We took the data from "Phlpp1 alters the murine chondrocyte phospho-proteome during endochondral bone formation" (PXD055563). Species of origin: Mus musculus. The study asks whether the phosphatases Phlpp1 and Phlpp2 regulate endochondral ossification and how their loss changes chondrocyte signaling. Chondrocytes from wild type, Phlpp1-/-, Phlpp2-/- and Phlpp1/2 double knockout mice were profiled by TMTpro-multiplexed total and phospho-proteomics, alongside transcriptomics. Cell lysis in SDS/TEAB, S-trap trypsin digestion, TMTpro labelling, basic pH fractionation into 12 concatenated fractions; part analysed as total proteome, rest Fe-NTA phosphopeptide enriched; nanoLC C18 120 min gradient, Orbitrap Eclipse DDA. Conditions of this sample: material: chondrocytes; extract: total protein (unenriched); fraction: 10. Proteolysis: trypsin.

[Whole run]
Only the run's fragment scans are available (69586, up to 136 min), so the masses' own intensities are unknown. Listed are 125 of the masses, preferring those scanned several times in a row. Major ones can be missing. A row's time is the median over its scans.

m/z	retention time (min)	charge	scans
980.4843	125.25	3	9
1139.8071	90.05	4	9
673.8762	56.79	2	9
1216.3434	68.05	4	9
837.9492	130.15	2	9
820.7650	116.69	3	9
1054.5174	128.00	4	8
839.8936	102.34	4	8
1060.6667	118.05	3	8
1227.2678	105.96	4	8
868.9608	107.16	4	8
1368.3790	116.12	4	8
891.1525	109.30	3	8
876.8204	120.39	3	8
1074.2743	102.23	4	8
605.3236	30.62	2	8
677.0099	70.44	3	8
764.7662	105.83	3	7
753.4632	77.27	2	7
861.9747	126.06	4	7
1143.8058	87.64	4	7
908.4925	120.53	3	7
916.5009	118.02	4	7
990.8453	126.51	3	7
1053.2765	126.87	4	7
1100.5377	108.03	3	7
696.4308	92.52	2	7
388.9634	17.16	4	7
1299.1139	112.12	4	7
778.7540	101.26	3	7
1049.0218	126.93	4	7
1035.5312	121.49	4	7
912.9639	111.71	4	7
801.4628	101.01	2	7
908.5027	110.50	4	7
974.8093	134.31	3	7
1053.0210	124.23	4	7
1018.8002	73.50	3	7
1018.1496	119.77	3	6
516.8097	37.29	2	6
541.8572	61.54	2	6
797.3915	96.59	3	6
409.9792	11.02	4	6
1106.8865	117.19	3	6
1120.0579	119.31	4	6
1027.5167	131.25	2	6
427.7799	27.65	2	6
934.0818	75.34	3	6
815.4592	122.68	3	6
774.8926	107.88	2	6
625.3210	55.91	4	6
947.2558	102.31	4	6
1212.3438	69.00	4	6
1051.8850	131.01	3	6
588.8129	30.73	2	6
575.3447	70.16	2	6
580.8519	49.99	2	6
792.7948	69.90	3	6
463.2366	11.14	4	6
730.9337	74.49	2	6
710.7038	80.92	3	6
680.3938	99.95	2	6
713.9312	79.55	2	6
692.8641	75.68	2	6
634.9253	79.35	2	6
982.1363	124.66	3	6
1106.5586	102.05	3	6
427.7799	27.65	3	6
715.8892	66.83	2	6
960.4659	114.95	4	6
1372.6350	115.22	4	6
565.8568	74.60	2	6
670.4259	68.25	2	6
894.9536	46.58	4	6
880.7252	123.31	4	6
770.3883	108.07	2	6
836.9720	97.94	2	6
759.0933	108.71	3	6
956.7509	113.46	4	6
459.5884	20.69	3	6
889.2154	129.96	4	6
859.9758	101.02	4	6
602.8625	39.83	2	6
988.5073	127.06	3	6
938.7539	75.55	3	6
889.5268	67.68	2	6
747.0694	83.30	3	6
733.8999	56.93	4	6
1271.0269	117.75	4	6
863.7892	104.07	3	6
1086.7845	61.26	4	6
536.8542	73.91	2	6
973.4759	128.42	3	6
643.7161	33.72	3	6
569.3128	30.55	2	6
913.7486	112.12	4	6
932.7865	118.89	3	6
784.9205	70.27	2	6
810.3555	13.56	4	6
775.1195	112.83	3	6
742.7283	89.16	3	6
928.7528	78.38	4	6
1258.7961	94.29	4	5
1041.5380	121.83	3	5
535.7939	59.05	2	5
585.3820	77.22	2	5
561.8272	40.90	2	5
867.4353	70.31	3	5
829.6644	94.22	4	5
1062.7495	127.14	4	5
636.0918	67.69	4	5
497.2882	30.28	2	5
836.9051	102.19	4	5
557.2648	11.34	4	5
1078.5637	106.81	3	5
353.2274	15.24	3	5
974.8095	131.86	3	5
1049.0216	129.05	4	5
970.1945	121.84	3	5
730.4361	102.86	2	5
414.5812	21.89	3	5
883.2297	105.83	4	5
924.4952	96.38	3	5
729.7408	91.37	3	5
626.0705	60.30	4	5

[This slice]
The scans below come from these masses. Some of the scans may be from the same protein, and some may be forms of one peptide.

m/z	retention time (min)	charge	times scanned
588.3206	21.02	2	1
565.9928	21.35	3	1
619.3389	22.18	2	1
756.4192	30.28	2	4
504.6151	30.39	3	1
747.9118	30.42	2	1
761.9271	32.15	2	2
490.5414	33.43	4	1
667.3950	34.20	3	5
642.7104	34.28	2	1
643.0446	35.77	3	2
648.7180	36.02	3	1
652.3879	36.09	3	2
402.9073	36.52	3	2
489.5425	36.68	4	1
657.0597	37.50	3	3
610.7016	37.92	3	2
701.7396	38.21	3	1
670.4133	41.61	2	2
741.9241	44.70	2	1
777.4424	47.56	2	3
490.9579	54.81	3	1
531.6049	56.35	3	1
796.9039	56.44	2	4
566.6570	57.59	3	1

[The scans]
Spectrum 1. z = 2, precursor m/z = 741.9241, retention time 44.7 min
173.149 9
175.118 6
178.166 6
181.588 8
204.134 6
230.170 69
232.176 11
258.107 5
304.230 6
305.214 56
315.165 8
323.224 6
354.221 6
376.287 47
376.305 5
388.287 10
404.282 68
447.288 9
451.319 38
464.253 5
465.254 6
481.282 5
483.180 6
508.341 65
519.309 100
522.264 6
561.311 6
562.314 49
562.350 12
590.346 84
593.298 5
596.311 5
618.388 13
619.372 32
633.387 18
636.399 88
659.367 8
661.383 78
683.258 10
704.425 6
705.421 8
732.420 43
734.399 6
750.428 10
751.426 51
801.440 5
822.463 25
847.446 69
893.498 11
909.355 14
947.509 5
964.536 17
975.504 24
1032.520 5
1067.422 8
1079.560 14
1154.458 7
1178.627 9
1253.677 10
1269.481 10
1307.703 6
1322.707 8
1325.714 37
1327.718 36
Proposed sequence: [+304.2071]-VDAAAN[+0.9840]QGK[+304.2071]
Posterior probability: 99%
From: Ribosome-binding protein 1 (Rrbp1, Q99PL5)
What each peak is: b2 = 519.31, y3 = 636.40, b3 = 590.35, b4 = 661.38, b6 = 847.45, b1 = 404.28, y2 = 508.34, tag ion = 305.21, y4 = 751.43, a1 = 376.29, b5 = 732.42, y1 = 451.32, y3-NH3 = 619.37, y5 = 822.46, b7 = 975.50, a4 = 633.39, y7 = 964.54, y8 = 1079.56, y3-H2O = 618.39, a3 = 562.35, y6 = 893.50, y4-NH3 = 734.40, a5 = 704.43, b8 = 1032.52, internal DAA = 258.11, y7-NH3 = 947.51

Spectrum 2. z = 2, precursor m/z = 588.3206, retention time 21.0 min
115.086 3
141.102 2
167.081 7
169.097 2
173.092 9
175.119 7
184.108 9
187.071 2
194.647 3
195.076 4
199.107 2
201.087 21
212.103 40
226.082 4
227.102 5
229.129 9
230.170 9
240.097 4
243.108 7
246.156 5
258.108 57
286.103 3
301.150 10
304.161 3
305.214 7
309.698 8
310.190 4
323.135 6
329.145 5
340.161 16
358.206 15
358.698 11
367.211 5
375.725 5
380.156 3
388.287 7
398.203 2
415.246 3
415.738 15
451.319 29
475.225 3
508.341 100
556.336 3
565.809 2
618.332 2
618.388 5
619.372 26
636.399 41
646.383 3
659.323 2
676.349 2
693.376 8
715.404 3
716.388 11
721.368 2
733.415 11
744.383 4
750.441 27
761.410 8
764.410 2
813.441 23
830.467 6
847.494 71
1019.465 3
Proposed sequence: AEGAPNQGK[+304.2071]
Posterior probability: 99%
From: Ribosome-binding protein 1 (Rrbp1, Q99PL5)
What each peak is: y2 = 508.34, y5 = 847.49, b3 = 258.11, y3 = 636.40, internal PN = 212.10, y1 = 451.32, y4 = 750.44, y3-NH3 = 619.37, b2 = 201.09, internal PNQ = 340.16, y5-NH3^2 = 415.74, y4-NH3 = 733.42, a4 = 301.15, internal PN-CO = 184.11, a2 = 173.09, tag ion = 305.21, internal NQ = 243.11, y5-NH3 = 830.47, y4^2 = 375.73, y4-NH3^2 = 367.21, y3-H2O = 618.39, b4 = 329.15, b3-H2O = 240.10, internal AP-CO = 141.10, internal EG = 187.07, internal AP = 169.10

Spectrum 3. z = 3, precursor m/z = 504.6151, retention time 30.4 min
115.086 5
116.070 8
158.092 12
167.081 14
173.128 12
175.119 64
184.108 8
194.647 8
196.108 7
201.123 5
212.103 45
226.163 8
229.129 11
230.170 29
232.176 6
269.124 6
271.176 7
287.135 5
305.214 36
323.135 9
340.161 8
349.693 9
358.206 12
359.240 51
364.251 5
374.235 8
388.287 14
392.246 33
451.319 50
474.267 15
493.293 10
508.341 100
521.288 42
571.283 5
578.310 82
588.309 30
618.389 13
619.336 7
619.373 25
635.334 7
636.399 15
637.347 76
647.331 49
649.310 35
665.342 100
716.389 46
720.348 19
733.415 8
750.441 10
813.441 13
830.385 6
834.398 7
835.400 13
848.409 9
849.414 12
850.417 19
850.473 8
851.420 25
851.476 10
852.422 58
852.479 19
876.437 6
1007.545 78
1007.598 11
Proposed sequence: [+304.2071]-SEGSPNQGK[+304.2071]
Posterior probability: 99%
From: Ribosome-binding protein 1 (Rrbp1, Q99PL5)
What each peak is: y2 = 508.34, b4 = 665.34, b3 = 578.31, a4 = 637.35, y1 = 451.32, b4-H2O = 647.33, b2 = 521.29, tag ion = 305.21, b1 = 392.25, y3-NH3 = 619.37, y3 = 636.40, y3-H2O = 618.39, y4 = 750.44, a2 = 493.29, y4-NH3 = 733.42, internal PNQ = 340.16, y1^2 = 226.16, b6 = 876.44, a1 = 364.25

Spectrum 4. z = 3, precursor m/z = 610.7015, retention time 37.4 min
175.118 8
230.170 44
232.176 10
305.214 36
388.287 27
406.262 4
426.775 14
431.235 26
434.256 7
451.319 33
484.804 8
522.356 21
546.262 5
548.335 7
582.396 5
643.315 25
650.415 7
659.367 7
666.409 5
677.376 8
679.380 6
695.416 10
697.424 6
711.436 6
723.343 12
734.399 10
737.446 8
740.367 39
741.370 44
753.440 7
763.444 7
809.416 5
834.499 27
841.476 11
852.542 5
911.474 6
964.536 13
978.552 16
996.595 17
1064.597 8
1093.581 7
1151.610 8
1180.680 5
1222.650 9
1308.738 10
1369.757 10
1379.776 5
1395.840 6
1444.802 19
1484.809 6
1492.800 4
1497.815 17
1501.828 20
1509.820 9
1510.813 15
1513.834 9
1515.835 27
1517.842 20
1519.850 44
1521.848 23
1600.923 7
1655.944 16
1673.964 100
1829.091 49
Proposed sequence: [+304.2071]-K[+304.2071]DGSPSQAK[+304.2071]
Posterior probability: 99%
From: Ribosome-binding protein 1 (Rrbp1, Q99PL5)
What each peak is: tag ion = 305.21, y1 = 451.32, y5 = 834.50, y2 = 522.36, b4 = 996.60, y7 = 978.55, b2^2 = 426.78, b7 = 1308.74, y4 = 737.45, y3 = 650.42, y8 = 1093.58, b2 = 852.54, b8 = 1379.78, b6 = 1180.68

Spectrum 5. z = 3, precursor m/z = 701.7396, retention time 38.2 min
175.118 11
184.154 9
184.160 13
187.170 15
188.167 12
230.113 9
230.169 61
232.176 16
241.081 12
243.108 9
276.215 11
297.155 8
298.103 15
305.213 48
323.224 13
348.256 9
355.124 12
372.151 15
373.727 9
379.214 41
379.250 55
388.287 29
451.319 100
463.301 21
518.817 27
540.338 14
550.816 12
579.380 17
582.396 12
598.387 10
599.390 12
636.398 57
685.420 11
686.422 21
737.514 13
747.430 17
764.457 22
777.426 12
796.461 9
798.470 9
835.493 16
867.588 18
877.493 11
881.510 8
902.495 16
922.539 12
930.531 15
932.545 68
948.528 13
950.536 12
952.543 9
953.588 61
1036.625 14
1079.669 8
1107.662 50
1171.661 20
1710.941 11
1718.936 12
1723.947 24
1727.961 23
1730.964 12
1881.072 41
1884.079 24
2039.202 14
Proposed sequence: [+304.2071]-K[+304.2071]SEM[+15.9949]APAQGQK[+304.2071]
Posterior probability: 99%
From: Ribosome-binding protein 1 (Rrbp1, Q99PL5)
What each peak is: y1 = 451.32, y6 = 932.55, b3 = 953.59, y3 = 636.40, b5-CH4SO = 1107.66, tag ion = 305.21, y4 = 764.46, b5 = 1171.66, y2 = 579.38, y4-NH3 = 747.43, y5 = 835.49, b4-CH4SO = 1036.63, b1 = 737.51, b4^2 = 550.82, internal PAQ = 297.16

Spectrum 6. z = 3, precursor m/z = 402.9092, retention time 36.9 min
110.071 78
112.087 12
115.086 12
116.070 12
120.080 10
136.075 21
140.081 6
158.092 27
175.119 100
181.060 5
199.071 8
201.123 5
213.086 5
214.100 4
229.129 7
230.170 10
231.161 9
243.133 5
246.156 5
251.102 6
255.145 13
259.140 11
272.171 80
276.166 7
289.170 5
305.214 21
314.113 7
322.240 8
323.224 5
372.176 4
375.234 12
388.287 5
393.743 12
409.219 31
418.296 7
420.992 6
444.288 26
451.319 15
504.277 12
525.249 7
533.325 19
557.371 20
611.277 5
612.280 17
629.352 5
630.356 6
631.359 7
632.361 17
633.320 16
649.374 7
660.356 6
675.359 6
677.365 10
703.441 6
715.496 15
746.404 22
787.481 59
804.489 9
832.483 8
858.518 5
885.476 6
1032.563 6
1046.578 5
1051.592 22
Proposed sequence: [+304.2071]-RLEEVTR
Posterior probability: 99%
From: Ribosome-binding protein 1 (Rrbp1, Q99PL5) (or a close relative)
What each peak is: y1 = 175.12, y1-NH3 = 158.09, y6 = 746.40, tag ion = 305.21, b2-NH3 = 557.37, y5 = 633.32, imm. R-NH3 = 112.09, y4 = 504.28, y3 = 375.23, y2-NH3 = 259.14, a4 = 804.49, b1^2 = 231.16, b4 = 832.48, y2 = 276.17, b3 = 703.44, internal LEE = 372.18

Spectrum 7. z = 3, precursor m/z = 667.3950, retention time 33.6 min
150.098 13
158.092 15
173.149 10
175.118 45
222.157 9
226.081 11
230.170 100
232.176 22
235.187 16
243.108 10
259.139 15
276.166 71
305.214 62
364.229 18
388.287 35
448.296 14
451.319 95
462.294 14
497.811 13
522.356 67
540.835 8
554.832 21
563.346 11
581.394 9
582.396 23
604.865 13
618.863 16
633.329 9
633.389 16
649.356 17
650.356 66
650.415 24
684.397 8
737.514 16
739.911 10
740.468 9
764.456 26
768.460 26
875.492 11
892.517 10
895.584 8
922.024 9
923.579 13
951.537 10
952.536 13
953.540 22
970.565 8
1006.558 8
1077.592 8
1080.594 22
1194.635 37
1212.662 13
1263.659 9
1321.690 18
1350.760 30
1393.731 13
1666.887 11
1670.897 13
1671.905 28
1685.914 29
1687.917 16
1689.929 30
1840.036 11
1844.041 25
Proposed sequence: [+304.2071]-K[+304.2071]GEANQNQAK[+304.2071]
Posterior probability: 99%
From: Ribosome-binding protein 1 (Rrbp1, Q99PL5)
What each peak is: y1 = 451.32, y2 = 522.36, tag ion = 305.21, b7 = 1350.76, y4 = 764.46, y3 = 650.42, b5^2 = 554.83, y3-NH3 = 633.39, b6^2 = 618.86, b1 = 737.51, b3^2 = 462.29, b4^2 = 497.81, b3 = 923.58, y5-NH3 = 875.49, b8^2 = 739.91, y5 = 892.52, y9 = 1263.66, y6 = 1006.56, y7 = 1077.59, a3 = 895.58

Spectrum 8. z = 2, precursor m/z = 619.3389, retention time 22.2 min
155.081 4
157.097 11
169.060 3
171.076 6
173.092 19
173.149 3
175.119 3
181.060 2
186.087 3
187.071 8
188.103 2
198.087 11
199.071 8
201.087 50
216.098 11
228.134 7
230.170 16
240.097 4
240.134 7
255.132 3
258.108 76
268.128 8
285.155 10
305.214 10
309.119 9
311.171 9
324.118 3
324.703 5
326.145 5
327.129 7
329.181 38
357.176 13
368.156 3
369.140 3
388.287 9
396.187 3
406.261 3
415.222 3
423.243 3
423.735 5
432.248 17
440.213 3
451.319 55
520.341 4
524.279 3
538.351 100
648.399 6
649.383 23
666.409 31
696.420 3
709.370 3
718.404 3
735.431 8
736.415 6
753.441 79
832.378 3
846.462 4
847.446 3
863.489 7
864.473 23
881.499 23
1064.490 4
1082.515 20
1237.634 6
Proposed sequence: AEGVQSQSK[+304.2071]
Posterior probability: 99%
From: Ribosome-binding protein 1 (Rrbp1, Q99PL5)
What each peak is: y2 = 538.35, y4 = 753.44, b3 = 258.11, y1 = 451.32, b2 = 201.09, a4 = 329.18, y3 = 666.41, y5-NH3 = 864.47, y5 = 881.50, y3-NH3 = 649.38, a2 = 173.09, y5-H2O^2 = 432.25, b4 = 357.18, internal QS-H2O = 198.09, internal GV = 157.10, internal QS = 216.10, tag ion = 305.21, internal GVQ = 285.16, internal EG = 187.07, y4-H2O = 735.43, y5-H2O = 863.49, internal VQ = 228.13, y3-H2O = 648.40, y4-NH3 = 736.42, b3-H2O = 240.10, y2-H2O = 520.34, internal EG-H2O = 169.06, internal QS-CO = 188.10

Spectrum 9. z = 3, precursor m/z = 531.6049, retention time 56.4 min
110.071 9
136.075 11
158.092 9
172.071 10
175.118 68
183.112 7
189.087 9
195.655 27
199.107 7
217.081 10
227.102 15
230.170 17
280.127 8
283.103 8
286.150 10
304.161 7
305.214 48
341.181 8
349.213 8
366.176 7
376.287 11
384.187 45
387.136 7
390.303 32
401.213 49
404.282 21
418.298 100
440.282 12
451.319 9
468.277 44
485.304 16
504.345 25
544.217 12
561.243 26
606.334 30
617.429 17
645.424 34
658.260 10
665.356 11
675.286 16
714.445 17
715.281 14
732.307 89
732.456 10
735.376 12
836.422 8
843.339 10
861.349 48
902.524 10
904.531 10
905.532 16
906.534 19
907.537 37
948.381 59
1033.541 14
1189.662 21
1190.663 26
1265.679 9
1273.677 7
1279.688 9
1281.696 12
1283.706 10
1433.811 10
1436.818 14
Proposed sequence: [+304.2071]-INISEGNC[+57.0215]PER
Posterior probability: 99%
From: Poly(rC)-binding protein 1 (Pcbp1, P60335) (or a close relative)
What each peak is: b1 = 418.30, y6 = 732.31, y1 = 175.12, y8 = 948.38, y3 = 401.21, y7 = 861.35, tag ion = 305.21, y3-NH3 = 384.19, b3 = 645.42, a1 = 390.30, y4 = 561.24, a2 = 504.35, a3 = 617.43, b4-H2O = 714.45, y5 = 675.29, internal PE = 227.10, y6-NH3 = 715.28, y4-NH3 = 544.22, y7-H2O = 843.34, y5-NH3 = 658.26, b4 = 732.46, internal GN = 172.07, internal SE = 217.08, y2-H2O = 286.15, y1-NH3 = 158.09, internal SE-CO = 189.09, y2 = 304.16, internal PE-CO = 199.11

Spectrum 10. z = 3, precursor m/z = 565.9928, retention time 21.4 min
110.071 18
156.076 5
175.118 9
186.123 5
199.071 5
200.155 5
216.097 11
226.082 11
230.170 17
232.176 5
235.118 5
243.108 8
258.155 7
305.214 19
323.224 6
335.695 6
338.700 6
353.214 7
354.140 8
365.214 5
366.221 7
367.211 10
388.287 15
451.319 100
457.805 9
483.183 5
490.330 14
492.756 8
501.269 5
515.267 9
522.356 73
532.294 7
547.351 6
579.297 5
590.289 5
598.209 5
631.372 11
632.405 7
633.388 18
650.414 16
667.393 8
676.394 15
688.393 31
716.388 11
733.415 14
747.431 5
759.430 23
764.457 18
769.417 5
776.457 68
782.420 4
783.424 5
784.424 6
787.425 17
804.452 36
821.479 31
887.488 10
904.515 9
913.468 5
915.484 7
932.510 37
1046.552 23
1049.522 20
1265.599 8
Proposed sequence: K[+304.2071]GEANQNQAK[+304.2071]
Posterior probability: 45%
Other candidates: K[+304.2071]GENAQNQAK[+304.2071], 25%; [+304.2071]-KGEANQNQAK[+304.2071], 25%
From: Ribosome-binding protein 1 (Rrbp1, Q99PL5), if the peptide is right
What each peak is, taking the likeliest candidate: y1 = 451.32, y2 = 522.36, a5 = 776.46, b6 = 932.51, b5 = 804.45, b7 = 1046.55, tag ion = 305.21, y4 = 764.46, y3-NH3 = 633.39, b5-NH3 = 787.43, y3 = 650.41, b2 = 490.33, a6 = 904.52, b7-NH3^2 = 515.27, internal NQ = 243.11, y3-H2O = 632.41, b6-NH3 = 915.48, y4-NH3 = 747.43, b8-NH3^2 = 579.30

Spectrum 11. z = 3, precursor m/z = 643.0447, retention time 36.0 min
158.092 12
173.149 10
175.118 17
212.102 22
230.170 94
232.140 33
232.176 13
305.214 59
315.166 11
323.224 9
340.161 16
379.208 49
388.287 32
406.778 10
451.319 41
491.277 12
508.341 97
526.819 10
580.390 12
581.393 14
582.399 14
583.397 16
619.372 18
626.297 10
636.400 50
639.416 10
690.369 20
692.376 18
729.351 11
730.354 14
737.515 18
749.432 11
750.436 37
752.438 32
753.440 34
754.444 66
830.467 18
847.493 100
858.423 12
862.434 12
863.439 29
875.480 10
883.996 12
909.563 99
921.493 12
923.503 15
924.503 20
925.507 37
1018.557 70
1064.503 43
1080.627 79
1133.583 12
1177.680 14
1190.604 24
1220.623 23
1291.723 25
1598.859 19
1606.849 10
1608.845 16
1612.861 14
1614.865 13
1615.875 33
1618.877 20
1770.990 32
Proposed sequence: [+304.2071]-K[+304.2071]GDGNPNQGK[+304.2071]
Posterior probability: 99%
From: Ribosome-binding protein 1 (Rrbp1, Q99PL5)
What each peak is: y5 = 847.49, b3 = 909.56, y2 = 508.34, b5 = 1080.63, y7 = 1018.56, tag ion = 305.21, y3 = 636.40, y1 = 451.32, y4 = 750.44, b7 = 1291.72, y9 = 1190.60, y5-NH3 = 830.47, b1 = 737.52, y3-NH3 = 619.37, internal PNQ = 340.16, b6 = 1177.68, y8 = 1133.58

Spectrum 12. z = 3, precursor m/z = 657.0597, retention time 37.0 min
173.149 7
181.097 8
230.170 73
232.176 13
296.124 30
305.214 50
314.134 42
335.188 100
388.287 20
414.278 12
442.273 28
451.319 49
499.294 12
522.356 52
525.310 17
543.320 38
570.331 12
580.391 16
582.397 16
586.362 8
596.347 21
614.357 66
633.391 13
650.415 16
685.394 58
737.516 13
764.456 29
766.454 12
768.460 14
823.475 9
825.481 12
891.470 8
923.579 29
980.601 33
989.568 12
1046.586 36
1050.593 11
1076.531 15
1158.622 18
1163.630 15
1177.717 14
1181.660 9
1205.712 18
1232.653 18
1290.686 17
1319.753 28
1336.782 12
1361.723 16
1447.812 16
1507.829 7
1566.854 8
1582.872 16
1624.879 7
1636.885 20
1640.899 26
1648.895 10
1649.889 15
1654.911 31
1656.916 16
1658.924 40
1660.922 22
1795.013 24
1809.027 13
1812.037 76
Proposed sequence: [+304.2071]-K[+304.2071]GEGPQNQAK[+304.2071]
Posterior probability: 99%
From: Ribosome-binding protein 1 (Rrbp1, Q99PL5)
What each peak is: y2 = 522.36, tag ion = 305.21, y1 = 451.32, y7 = 1046.59, b4 = 980.60, b3 = 923.58, y4 = 764.46, b7 = 1319.75, b6 = 1205.71, y9 = 1232.65, y3 = 650.42, b8 = 1447.81, a6 = 1177.72, b1 = 737.52, y3-NH3 = 633.39, y6 = 989.57

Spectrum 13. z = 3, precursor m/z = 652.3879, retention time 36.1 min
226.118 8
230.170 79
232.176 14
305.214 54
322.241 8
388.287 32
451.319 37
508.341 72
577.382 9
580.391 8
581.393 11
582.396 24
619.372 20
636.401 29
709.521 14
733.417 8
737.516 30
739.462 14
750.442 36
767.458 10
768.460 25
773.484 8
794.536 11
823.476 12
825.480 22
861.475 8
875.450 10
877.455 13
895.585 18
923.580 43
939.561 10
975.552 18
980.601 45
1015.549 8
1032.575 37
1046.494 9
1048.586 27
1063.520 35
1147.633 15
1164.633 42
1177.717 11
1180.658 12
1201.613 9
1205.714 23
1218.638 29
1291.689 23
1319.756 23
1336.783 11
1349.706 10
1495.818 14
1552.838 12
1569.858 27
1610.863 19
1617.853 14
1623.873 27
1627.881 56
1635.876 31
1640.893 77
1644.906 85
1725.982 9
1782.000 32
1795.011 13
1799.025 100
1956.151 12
Proposed sequence: [+304.2071]-K[+304.2071]GEGPQNQGK[+304.2071]
Posterior probability: 99%
From: Ribosome-binding protein 1 (Rrbp1, Q99PL5)
What each peak is: y2 = 508.34, tag ion = 305.21, b4 = 980.60, b3 = 923.58, y7 = 1032.58, y1 = 451.32, y4 = 750.44, b1 = 737.52, y3 = 636.40, y9 = 1218.64, b7 = 1319.76, b6 = 1205.71, y3-NH3 = 619.37, a3 = 895.59, y6 = 975.55, a1 = 709.52, b2 = 794.54, a6 = 1177.72, y9-NH3 = 1201.61, y5-NH3 = 861.48, y7-NH3 = 1015.55, y4-NH3 = 733.42

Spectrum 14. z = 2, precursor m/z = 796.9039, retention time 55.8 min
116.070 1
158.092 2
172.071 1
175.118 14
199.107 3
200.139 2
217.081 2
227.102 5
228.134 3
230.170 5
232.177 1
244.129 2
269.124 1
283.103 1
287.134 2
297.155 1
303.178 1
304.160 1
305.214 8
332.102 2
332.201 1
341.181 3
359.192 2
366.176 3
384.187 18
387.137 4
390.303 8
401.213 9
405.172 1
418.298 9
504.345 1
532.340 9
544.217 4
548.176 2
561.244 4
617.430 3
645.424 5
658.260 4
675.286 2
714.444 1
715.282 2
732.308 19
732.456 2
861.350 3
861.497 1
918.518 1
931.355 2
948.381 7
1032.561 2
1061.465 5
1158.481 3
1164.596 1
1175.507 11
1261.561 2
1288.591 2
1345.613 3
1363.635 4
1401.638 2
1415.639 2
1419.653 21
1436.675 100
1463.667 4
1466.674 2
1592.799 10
The same neutral mass as scan 9, in a different charge state. Shared peaks include scan 9's y1, y2, y3, y4, y5, y6, y7 and y8.
Proposed sequence: [+304.2071]-INISEGNC[+57.0215]PER
Posterior probability: 99%
From: Poly(rC)-binding protein 1 (Pcbp1, P60335) (or a close relative)
What each peak is: y6 = 732.31, y3-NH3 = 384.19, y1 = 175.12, y10 = 1175.51, precursor = 1592.80, b1 = 418.30, b2 = 532.34, y3 = 401.21, tag ion = 305.21, a1 = 390.30, y8 = 948.38, b3 = 645.42, internal PE = 227.10, y9 = 1061.47, y4 = 561.24, y4-NH3 = 544.22, y5-NH3 = 658.26, y10-NH3 = 1158.48, y7 = 861.35, internal NI = 228.13, internal PE-CO = 199.11, a3 = 617.43, internal NI-CO = 200.14, b4 = 732.46, b7 = 1032.56, y6-NH3 = 715.28, y1-NH3 = 158.09, internal GNC[+57.0215] = 332.10, y5 = 675.29, y2-NH3 = 287.13, internal SE = 217.08, y8-NH3 = 931.36, b5 = 861.50, b6 = 918.52, b4-H2O = 714.44, y2 = 304.16, a2 = 504.35, internal GN = 172.07

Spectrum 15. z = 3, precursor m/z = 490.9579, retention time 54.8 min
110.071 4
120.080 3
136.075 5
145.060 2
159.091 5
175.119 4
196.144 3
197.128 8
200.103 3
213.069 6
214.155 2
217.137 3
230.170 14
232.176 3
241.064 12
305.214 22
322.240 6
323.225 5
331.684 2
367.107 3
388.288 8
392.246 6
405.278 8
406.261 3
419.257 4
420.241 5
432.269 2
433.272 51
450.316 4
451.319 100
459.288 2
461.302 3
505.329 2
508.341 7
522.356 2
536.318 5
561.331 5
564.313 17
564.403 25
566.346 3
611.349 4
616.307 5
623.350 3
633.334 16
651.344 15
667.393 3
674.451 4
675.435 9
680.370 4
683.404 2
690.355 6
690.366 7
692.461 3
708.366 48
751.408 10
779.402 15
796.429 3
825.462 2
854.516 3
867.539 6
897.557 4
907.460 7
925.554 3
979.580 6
Proposed sequence: [+304.2071]-QMSGAQIK[+304.2071]
Posterior probability: 99%
From: Poly(rC)-binding protein 1 (Pcbp1, P60335) (or a close relative)
What each peak is: y1 = 451.32, b1 = 433.27, b4 = 708.37, y2 = 564.40, tag ion = 305.21, b2 = 564.31, b3-H2O = 633.33, b3 = 651.34, b5 = 779.40, a5 = 751.41, y3-NH3 = 675.44, a1 = 405.28, b6 = 907.46, b4-H2O = 690.36, a2 = 536.32, y3-H2O = 674.45, a4 = 680.37, a3 = 623.35, internal AQ = 200.10, y3 = 692.46, internal SG = 145.06

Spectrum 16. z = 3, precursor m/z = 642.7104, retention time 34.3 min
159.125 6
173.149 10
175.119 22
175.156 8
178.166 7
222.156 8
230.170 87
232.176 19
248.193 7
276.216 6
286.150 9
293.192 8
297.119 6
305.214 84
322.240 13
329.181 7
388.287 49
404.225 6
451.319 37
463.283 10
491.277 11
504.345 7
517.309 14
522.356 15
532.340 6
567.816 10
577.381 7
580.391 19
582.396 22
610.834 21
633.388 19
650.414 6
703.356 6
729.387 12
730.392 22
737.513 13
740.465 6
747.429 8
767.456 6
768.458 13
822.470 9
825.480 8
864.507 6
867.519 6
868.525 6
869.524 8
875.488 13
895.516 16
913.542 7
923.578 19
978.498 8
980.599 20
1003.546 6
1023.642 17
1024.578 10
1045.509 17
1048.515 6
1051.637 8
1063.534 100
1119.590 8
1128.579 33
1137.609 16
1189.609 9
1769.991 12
Proposed sequence: [+304.2071]-K[+304.2071]GEGAQN[-17.0265]QAK[+304.2071]
Posterior probability: 70%
From: Ribosome-binding protein 1 (Rrbp1, Q99PL5), if the peptide is right
What each peak is: tag ion = 305.21, y1 = 451.32, b4 = 980.60, y3-NH3 = 633.39, b3 = 923.58, a5 = 1023.64, y2 = 522.36, b1 = 737.51, y5 = 875.49, y9 = 1189.61, y4 = 747.43, b5 = 1051.64, y2-H2O = 504.35, y7 = 1003.55, internal AQN[-17.0265] = 297.12, y3 = 650.41

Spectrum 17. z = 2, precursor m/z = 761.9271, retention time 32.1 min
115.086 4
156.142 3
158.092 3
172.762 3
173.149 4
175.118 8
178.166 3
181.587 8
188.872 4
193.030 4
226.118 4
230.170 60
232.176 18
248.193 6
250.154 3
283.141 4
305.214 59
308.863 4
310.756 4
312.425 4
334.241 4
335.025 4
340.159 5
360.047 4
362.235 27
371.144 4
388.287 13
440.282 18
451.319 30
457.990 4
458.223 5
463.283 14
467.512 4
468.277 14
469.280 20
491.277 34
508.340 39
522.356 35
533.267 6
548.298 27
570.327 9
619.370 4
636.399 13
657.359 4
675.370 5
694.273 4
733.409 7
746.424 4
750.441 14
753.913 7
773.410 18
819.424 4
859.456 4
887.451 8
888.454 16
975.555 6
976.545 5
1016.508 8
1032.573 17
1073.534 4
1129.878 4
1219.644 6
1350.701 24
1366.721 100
Relative to scan 13, the neutral mass is about 432.30 Da lighter. The peaks in common include that scan's y1, y2, y3, y4, y6 and y7. Shifted by that mass: scan 13's b2 to 362.24 (b1 here), b3 to 491.28 (b2 here), b4 to 548.30 (b3 here), b6 to 773.41 (b5 here), b7 to 887.45 (b6 here).
Proposed sequence: [+304.2071]-GEGPQNQGK[+304.2071]
Posterior probability: 99%
From: Ribosome-binding protein 1 (Rrbp1, Q99PL5)
What each peak is: tag ion = 305.21, y2 = 508.34, b2 = 491.28, y1 = 451.32, b3 = 548.30, b1 = 362.24, b5 = 773.41, y7 = 1032.57, y4 = 750.44, a2 = 463.28, y3 = 636.40, b6 = 887.45, y4-NH3 = 733.41, y6 = 975.56, internal PQN = 340.16, a6 = 859.46, y3-NH3 = 619.37, internal GPQ = 283.14, a1 = 334.24

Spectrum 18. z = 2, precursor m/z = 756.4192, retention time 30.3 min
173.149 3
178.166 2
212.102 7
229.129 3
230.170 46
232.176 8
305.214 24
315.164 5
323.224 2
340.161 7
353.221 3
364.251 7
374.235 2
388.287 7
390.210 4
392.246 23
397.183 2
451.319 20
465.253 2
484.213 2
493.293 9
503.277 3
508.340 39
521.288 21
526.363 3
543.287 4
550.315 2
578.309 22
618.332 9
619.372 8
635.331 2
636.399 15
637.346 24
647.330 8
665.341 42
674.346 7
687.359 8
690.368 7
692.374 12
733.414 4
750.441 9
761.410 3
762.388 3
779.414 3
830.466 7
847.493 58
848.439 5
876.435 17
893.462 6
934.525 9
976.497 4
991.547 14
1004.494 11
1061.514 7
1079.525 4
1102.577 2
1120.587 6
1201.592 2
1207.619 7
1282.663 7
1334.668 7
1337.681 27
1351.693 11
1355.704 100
Same neutral mass as scan 3, in a different charge state and at about the same time. Shared peaks include that scan's b2, b3, b4, b6, y1, y2, y3 and y4.
Proposed sequence: [+304.2071]-SEGSPNQGK[+304.2071]
Posterior probability: 99%
From: Ribosome-binding protein 1 (Rrbp1, Q99PL5)
What each peak is: y5 = 847.49, b4 = 665.34, y2 = 508.34, a4 = 637.35, tag ion = 305.21, b1 = 392.25, b3 = 578.31, b2 = 521.29, y1 = 451.32, b6 = 876.44, y3 = 636.40, y7 = 991.55, b7 = 1004.49, a2 = 493.29, y4 = 750.44, y6 = 934.53, b4-H2O = 647.33, y3-NH3 = 619.37, internal PNQ = 340.16, a1 = 364.25, b8 = 1061.51, internal PN = 212.10, y5-NH3 = 830.47, y8 = 1120.59, a6 = 848.44, a7 = 976.50, y4-NH3 = 733.41, b2-H2O = 503.28, b5 = 762.39, y8-H2O = 1102.58, a3 = 550.32, internal PNQG = 397.18

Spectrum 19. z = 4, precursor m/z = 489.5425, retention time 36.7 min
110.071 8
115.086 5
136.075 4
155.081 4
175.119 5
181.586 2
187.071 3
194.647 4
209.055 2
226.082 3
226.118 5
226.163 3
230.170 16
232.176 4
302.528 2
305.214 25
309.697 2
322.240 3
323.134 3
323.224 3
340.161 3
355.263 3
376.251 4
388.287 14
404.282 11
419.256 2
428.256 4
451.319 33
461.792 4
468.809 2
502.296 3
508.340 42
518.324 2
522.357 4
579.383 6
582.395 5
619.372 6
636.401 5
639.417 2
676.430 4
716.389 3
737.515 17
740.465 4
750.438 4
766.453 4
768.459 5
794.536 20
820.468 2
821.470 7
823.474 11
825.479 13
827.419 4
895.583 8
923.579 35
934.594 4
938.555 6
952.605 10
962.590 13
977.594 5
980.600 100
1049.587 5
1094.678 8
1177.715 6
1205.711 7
The same neutral mass as scan 13, in a different charge state. The peaks in common include that scan's b2, b3, b4, b6, y1, y2, y3 and y4.
Proposed sequence: [+304.2071]-K[+304.2071]GEGPQNQGK[+304.2071]
Posterior probability: 99%
From: Ribosome-binding protein 1 (Rrbp1, Q99PL5)
What each peak is: b4 = 980.60, y2 = 508.34, b3 = 923.58, y1 = 451.32, tag ion = 305.21, b2 = 794.54, b1 = 737.52, b4-H2O = 962.59, a4 = 952.61, a3 = 895.58, b6 = 1205.71, y3-NH3 = 619.37, a6 = 1177.72, y3 = 636.40, internal PQ = 226.12, y4 = 750.44, internal GP = 155.08, internal PQN = 340.16, internal GE = 187.07, y1^2 = 226.16

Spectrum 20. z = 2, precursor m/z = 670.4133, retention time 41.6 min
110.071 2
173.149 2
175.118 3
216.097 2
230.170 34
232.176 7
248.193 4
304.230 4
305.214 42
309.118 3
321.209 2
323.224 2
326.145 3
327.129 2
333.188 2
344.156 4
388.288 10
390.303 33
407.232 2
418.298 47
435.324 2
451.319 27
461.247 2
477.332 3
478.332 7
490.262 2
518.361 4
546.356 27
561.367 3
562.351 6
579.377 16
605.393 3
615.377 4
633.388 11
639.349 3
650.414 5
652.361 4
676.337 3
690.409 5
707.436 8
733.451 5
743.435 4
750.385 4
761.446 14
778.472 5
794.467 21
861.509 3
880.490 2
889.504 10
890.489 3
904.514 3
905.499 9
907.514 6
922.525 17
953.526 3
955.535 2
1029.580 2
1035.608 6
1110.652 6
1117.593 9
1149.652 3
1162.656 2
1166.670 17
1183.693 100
Proposed sequence: [+304.2071]-KGEAAQK[+304.2071]
Posterior probability: 45%
From: Ribosome-binding protein 1 (Rrbp1, Q99PL5), if the peptide is right
What each peak is: tag ion = 305.21, y1 = 451.32, y2 = 579.38, b5 = 761.45, y3-NH3 = 633.39, b6 = 889.50, y2-NH3 = 562.35, y6 = 907.51, a5 = 733.45, b4 = 690.41, y3 = 650.41, b5-H2O = 743.44, a6 = 861.51, y6-NH3 = 890.49, y2-H2O = 561.37

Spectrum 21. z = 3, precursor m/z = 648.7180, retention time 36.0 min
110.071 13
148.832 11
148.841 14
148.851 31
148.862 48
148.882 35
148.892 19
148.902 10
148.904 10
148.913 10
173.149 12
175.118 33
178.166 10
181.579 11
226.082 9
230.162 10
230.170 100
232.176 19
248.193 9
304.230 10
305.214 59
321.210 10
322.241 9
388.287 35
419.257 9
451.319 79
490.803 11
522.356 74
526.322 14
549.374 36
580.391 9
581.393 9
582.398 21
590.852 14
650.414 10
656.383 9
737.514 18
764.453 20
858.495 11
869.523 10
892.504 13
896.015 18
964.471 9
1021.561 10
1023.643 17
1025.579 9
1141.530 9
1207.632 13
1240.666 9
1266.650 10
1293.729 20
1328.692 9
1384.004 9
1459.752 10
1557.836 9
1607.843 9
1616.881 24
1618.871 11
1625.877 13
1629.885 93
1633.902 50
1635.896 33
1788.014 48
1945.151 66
Proposed sequence: [+304.2071]-K[+304.2071]GEGAQ[+0.9840]NQAK[+304.2071]
Posterior probability: 95%
From: Ribosome-binding protein 1 (Rrbp1, Q99PL5)
What each peak is: y1 = 451.32, y2 = 522.36, tag ion = 305.21, y4 = 764.45, b1 = 737.51, b5^2 = 526.32, y9 = 1207.63, b4^2 = 490.80, y7 = 1021.56, y3 = 650.41

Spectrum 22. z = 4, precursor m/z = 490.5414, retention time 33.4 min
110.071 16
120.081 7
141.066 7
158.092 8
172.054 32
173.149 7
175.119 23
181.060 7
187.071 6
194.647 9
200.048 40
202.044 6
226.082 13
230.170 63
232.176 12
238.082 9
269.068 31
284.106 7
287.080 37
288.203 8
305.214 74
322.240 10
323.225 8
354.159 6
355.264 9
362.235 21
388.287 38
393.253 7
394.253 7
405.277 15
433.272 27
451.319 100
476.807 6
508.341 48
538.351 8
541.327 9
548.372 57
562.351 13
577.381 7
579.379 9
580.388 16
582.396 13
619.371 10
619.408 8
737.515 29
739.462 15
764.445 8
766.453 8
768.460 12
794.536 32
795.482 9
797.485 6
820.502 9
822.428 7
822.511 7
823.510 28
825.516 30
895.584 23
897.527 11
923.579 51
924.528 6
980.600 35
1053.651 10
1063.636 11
Proposed sequence: [+304.2071]-K[+304.2071]GEGTQNQGK[+304.2071]
Posterior probability: 99%
From: Ribosome-binding protein 1 (Rrbp1, Q99PL5)
What each peak is: y1 = 451.32, tag ion = 305.21, b3 = 923.58, y2 = 508.34, b4 = 980.60, b2 = 794.54, b1 = 737.52, a3 = 895.58, b5-H2O = 1063.64, y3-NH3 = 619.37, b5^2 = 541.33

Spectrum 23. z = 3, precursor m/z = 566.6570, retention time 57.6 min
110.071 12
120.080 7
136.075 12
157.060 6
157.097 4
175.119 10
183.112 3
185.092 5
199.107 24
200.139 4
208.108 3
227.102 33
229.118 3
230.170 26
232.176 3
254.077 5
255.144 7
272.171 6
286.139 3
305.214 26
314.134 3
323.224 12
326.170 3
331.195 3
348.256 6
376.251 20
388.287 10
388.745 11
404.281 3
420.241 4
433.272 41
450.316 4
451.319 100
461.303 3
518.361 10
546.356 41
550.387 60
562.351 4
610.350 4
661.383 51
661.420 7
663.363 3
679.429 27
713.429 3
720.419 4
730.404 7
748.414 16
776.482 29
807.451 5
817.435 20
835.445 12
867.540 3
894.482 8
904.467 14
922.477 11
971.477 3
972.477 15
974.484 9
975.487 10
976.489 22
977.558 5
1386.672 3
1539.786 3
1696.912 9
Proposed sequence: [+304.2071]-AGIDSSSPEVK[+304.2071]
Posterior probability: 99%
From: Poly(rC)-binding protein 1 (Pcbp1, P60335)
What each peak is: y1 = 451.32, y2 = 550.39, b4 = 661.38, b2 = 433.27, b3 = 546.36, internal PE = 227.10, y4 = 776.48, y3 = 679.43, tag ion = 305.21, internal PE-CO = 199.11, b1 = 376.25, b6-H2O = 817.44, b5 = 748.41, b7-H2O = 904.47, b6 = 835.45, y4^2 = 388.75, b7 = 922.48, a3 = 518.36, a7 = 894.48, b5-H2O = 730.40, y3-H2O = 661.42, a1 = 348.26, internal SP = 185.09, a6 = 807.45, internal SP-CO = 157.10, a5 = 720.42, internal SPE = 314.13, internal ID = 229.12, internal GID = 286.14, internal PEV = 326.17

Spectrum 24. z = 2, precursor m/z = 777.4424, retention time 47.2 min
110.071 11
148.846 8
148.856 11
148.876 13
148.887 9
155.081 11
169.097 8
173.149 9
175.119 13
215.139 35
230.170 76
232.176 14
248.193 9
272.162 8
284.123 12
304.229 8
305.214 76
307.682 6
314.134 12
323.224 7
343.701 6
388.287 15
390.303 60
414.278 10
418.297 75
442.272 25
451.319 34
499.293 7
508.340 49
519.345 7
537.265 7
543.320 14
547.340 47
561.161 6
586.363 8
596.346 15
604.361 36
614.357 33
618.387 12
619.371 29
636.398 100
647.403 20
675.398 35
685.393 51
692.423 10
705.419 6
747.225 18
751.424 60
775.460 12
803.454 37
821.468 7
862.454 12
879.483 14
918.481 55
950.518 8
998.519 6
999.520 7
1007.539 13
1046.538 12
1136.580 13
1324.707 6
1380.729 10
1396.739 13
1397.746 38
Proposed sequence: [+304.2071]-IEGAQN[+0.9840]QGK[+304.2071]
Posterior probability: 99%
From: Ribosome-binding protein 1 (Rrbp1, Q99PL5)
What each peak is: y3 = 636.40, tag ion = 305.21, b1 = 418.30, y4 = 751.42, a1 = 390.30, b6 = 918.48, y2 = 508.34, b2 = 547.34, b5 = 803.45, b3 = 604.36, b4 = 675.40, y1 = 451.32, y3-NH3 = 619.37, a4 = 647.40, y5 = 879.48, y7 = 1007.54, y8 = 1136.58, y3-H2O = 618.39, a5 = 775.46, b7 = 1046.54, y5-NH3 = 862.45, y6 = 950.52, a2 = 519.35

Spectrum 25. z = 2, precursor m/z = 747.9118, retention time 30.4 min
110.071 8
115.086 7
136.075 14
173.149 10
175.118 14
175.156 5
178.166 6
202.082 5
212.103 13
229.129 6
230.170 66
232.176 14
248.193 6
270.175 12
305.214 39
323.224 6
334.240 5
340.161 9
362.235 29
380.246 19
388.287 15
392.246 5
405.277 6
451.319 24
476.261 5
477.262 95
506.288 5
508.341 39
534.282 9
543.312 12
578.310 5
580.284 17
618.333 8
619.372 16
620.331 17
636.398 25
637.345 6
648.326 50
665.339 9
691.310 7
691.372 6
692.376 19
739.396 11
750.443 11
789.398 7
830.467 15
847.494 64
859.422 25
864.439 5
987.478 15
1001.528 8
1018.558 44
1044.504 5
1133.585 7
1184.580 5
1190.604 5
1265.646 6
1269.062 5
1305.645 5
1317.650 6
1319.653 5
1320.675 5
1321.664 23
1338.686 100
Compared with scan 11, this peptide measures about 432.30 Da lighter. Shared peaks include that scan's y1, y2, y3, y4, y5, y7 and y8. Shifted by that mass: scan 11's b3 to 477.26 (b2 here), b5 to 648.33 (b4 here), b7 to 859.42 (b6 here).
Proposed sequence: [+304.2071]-GDGNPNQGK[+304.2071]
Posterior probability: 99%
From: Ribosome-binding protein 1 (Rrbp1, Q99PL5)
What each peak is: b2 = 477.26, y5 = 847.49, b4 = 648.33, y7 = 1018.56, tag ion = 305.21, y2 = 508.34, b1 = 362.24, y3 = 636.40, b6 = 859.42, y1 = 451.32, a4 = 620.33, y3-NH3 = 619.37, b7 = 987.48, y5-NH3 = 830.47, internal NP = 212.10, y4 = 750.44, precursor-NH3^2 = 739.40, b3 = 534.28, internal PNQ = 340.16, y7-NH3 = 1001.53, y8 = 1133.59, a1 = 334.24, b8 = 1044.50, a3 = 506.29

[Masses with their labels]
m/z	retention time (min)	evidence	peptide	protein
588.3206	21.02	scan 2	AEGAPNQGK[+304.2071]	Rrbp1
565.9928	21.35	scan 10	K[+304.2071]GEANQNQAK[+304.2071] (only a guess)	Rrbp1, if the peptide is right
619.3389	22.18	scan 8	AEGVQSQSK[+304.2071]	Rrbp1
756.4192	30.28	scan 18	[+304.2071]-SEGSPNQGK[+304.2071]	Rrbp1
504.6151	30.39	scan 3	[+304.2071]-SEGSPNQGK[+304.2071]	Rrbp1
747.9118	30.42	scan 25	[+304.2071]-GDGNPNQGK[+304.2071]	Rrbp1
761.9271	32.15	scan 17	[+304.2071]-GEGPQNQGK[+304.2071]	Rrbp1
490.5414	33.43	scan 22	[+304.2071]-K[+304.2071]GEGTQNQGK[+304.2071]	Rrbp1
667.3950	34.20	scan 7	[+304.2071]-K[+304.2071]GEANQNQAK[+304.2071]	Rrbp1
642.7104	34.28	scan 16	[+304.2071]-K[+304.2071]GEGAQN[-17.0265]QAK[+304.2071] (uncertain)	Rrbp1, if the peptide is right
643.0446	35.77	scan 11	[+304.2071]-K[+304.2071]GDGNPNQGK[+304.2071]	Rrbp1
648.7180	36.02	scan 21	[+304.2071]-K[+304.2071]GEGAQ[+0.9840]NQAK[+304.2071]	Rrbp1
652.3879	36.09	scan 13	[+304.2071]-K[+304.2071]GEGPQNQGK[+304.2071]	Rrbp1
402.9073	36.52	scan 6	[+304.2071]-RLEEVTR	Rrbp1 (or a close relative)
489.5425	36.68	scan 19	[+304.2071]-K[+304.2071]GEGPQNQGK[+304.2071]	Rrbp1
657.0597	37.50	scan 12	[+304.2071]-K[+304.2071]GEGPQNQAK[+304.2071]	Rrbp1
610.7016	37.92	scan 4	[+304.2071]-K[+304.2071]DGSPSQAK[+304.2071]	Rrbp1
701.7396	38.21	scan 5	[+304.2071]-K[+304.2071]SEM[+15.9949]APAQGQK[+304.2071]	Rrbp1
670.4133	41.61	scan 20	[+304.2071]-KGEAAQK[+304.2071] (only a guess)	Rrbp1, if the peptide is right
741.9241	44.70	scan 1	[+304.2071]-VDAAAN[+0.9840]QGK[+304.2071]	Rrbp1
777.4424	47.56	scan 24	[+304.2071]-IEGAQN[+0.9840]QGK[+304.2071]	Rrbp1
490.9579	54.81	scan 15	[+304.2071]-QMSGAQIK[+304.2071]	Pcbp1 (or a close relative)
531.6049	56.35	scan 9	[+304.2071]-INISEGNC[+57.0215]PER	Pcbp1 (or a close relative)
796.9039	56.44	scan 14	[+304.2071]-INISEGNC[+57.0215]PER	Pcbp1 (or a close relative)
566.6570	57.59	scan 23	[+304.2071]-AGIDSSSPEVK[+304.2071]	Pcbp1

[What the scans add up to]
- Scans 1, 2, 3, 4, 5, 6, 7, 8, 11, 12, 13, 17, 18, 19, 21, 22, 24 and 25: 16 peptides of Ribosome-binding protein 1 (Rrbp1, Q99PL5). These scans cover residues 220-229, 391-400, 411-420, 432-440, 662-671, 703-731, 763-771, 773-781, 783-791, 793-812 and 1086-1092 of its 1605 residues. 1 of the peptides could also come from a close relative. Scans 10, 16 and 20 may belong here too.
- Scans 9, 14, 15 and 23: 3 peptides of Poly(rC)-binding protein 1 (Pcbp1, P60335). These scans cover residues 47-57, 258-268 and 307-314 of its 356 residues. 2 of the peptides could also come from a close relative.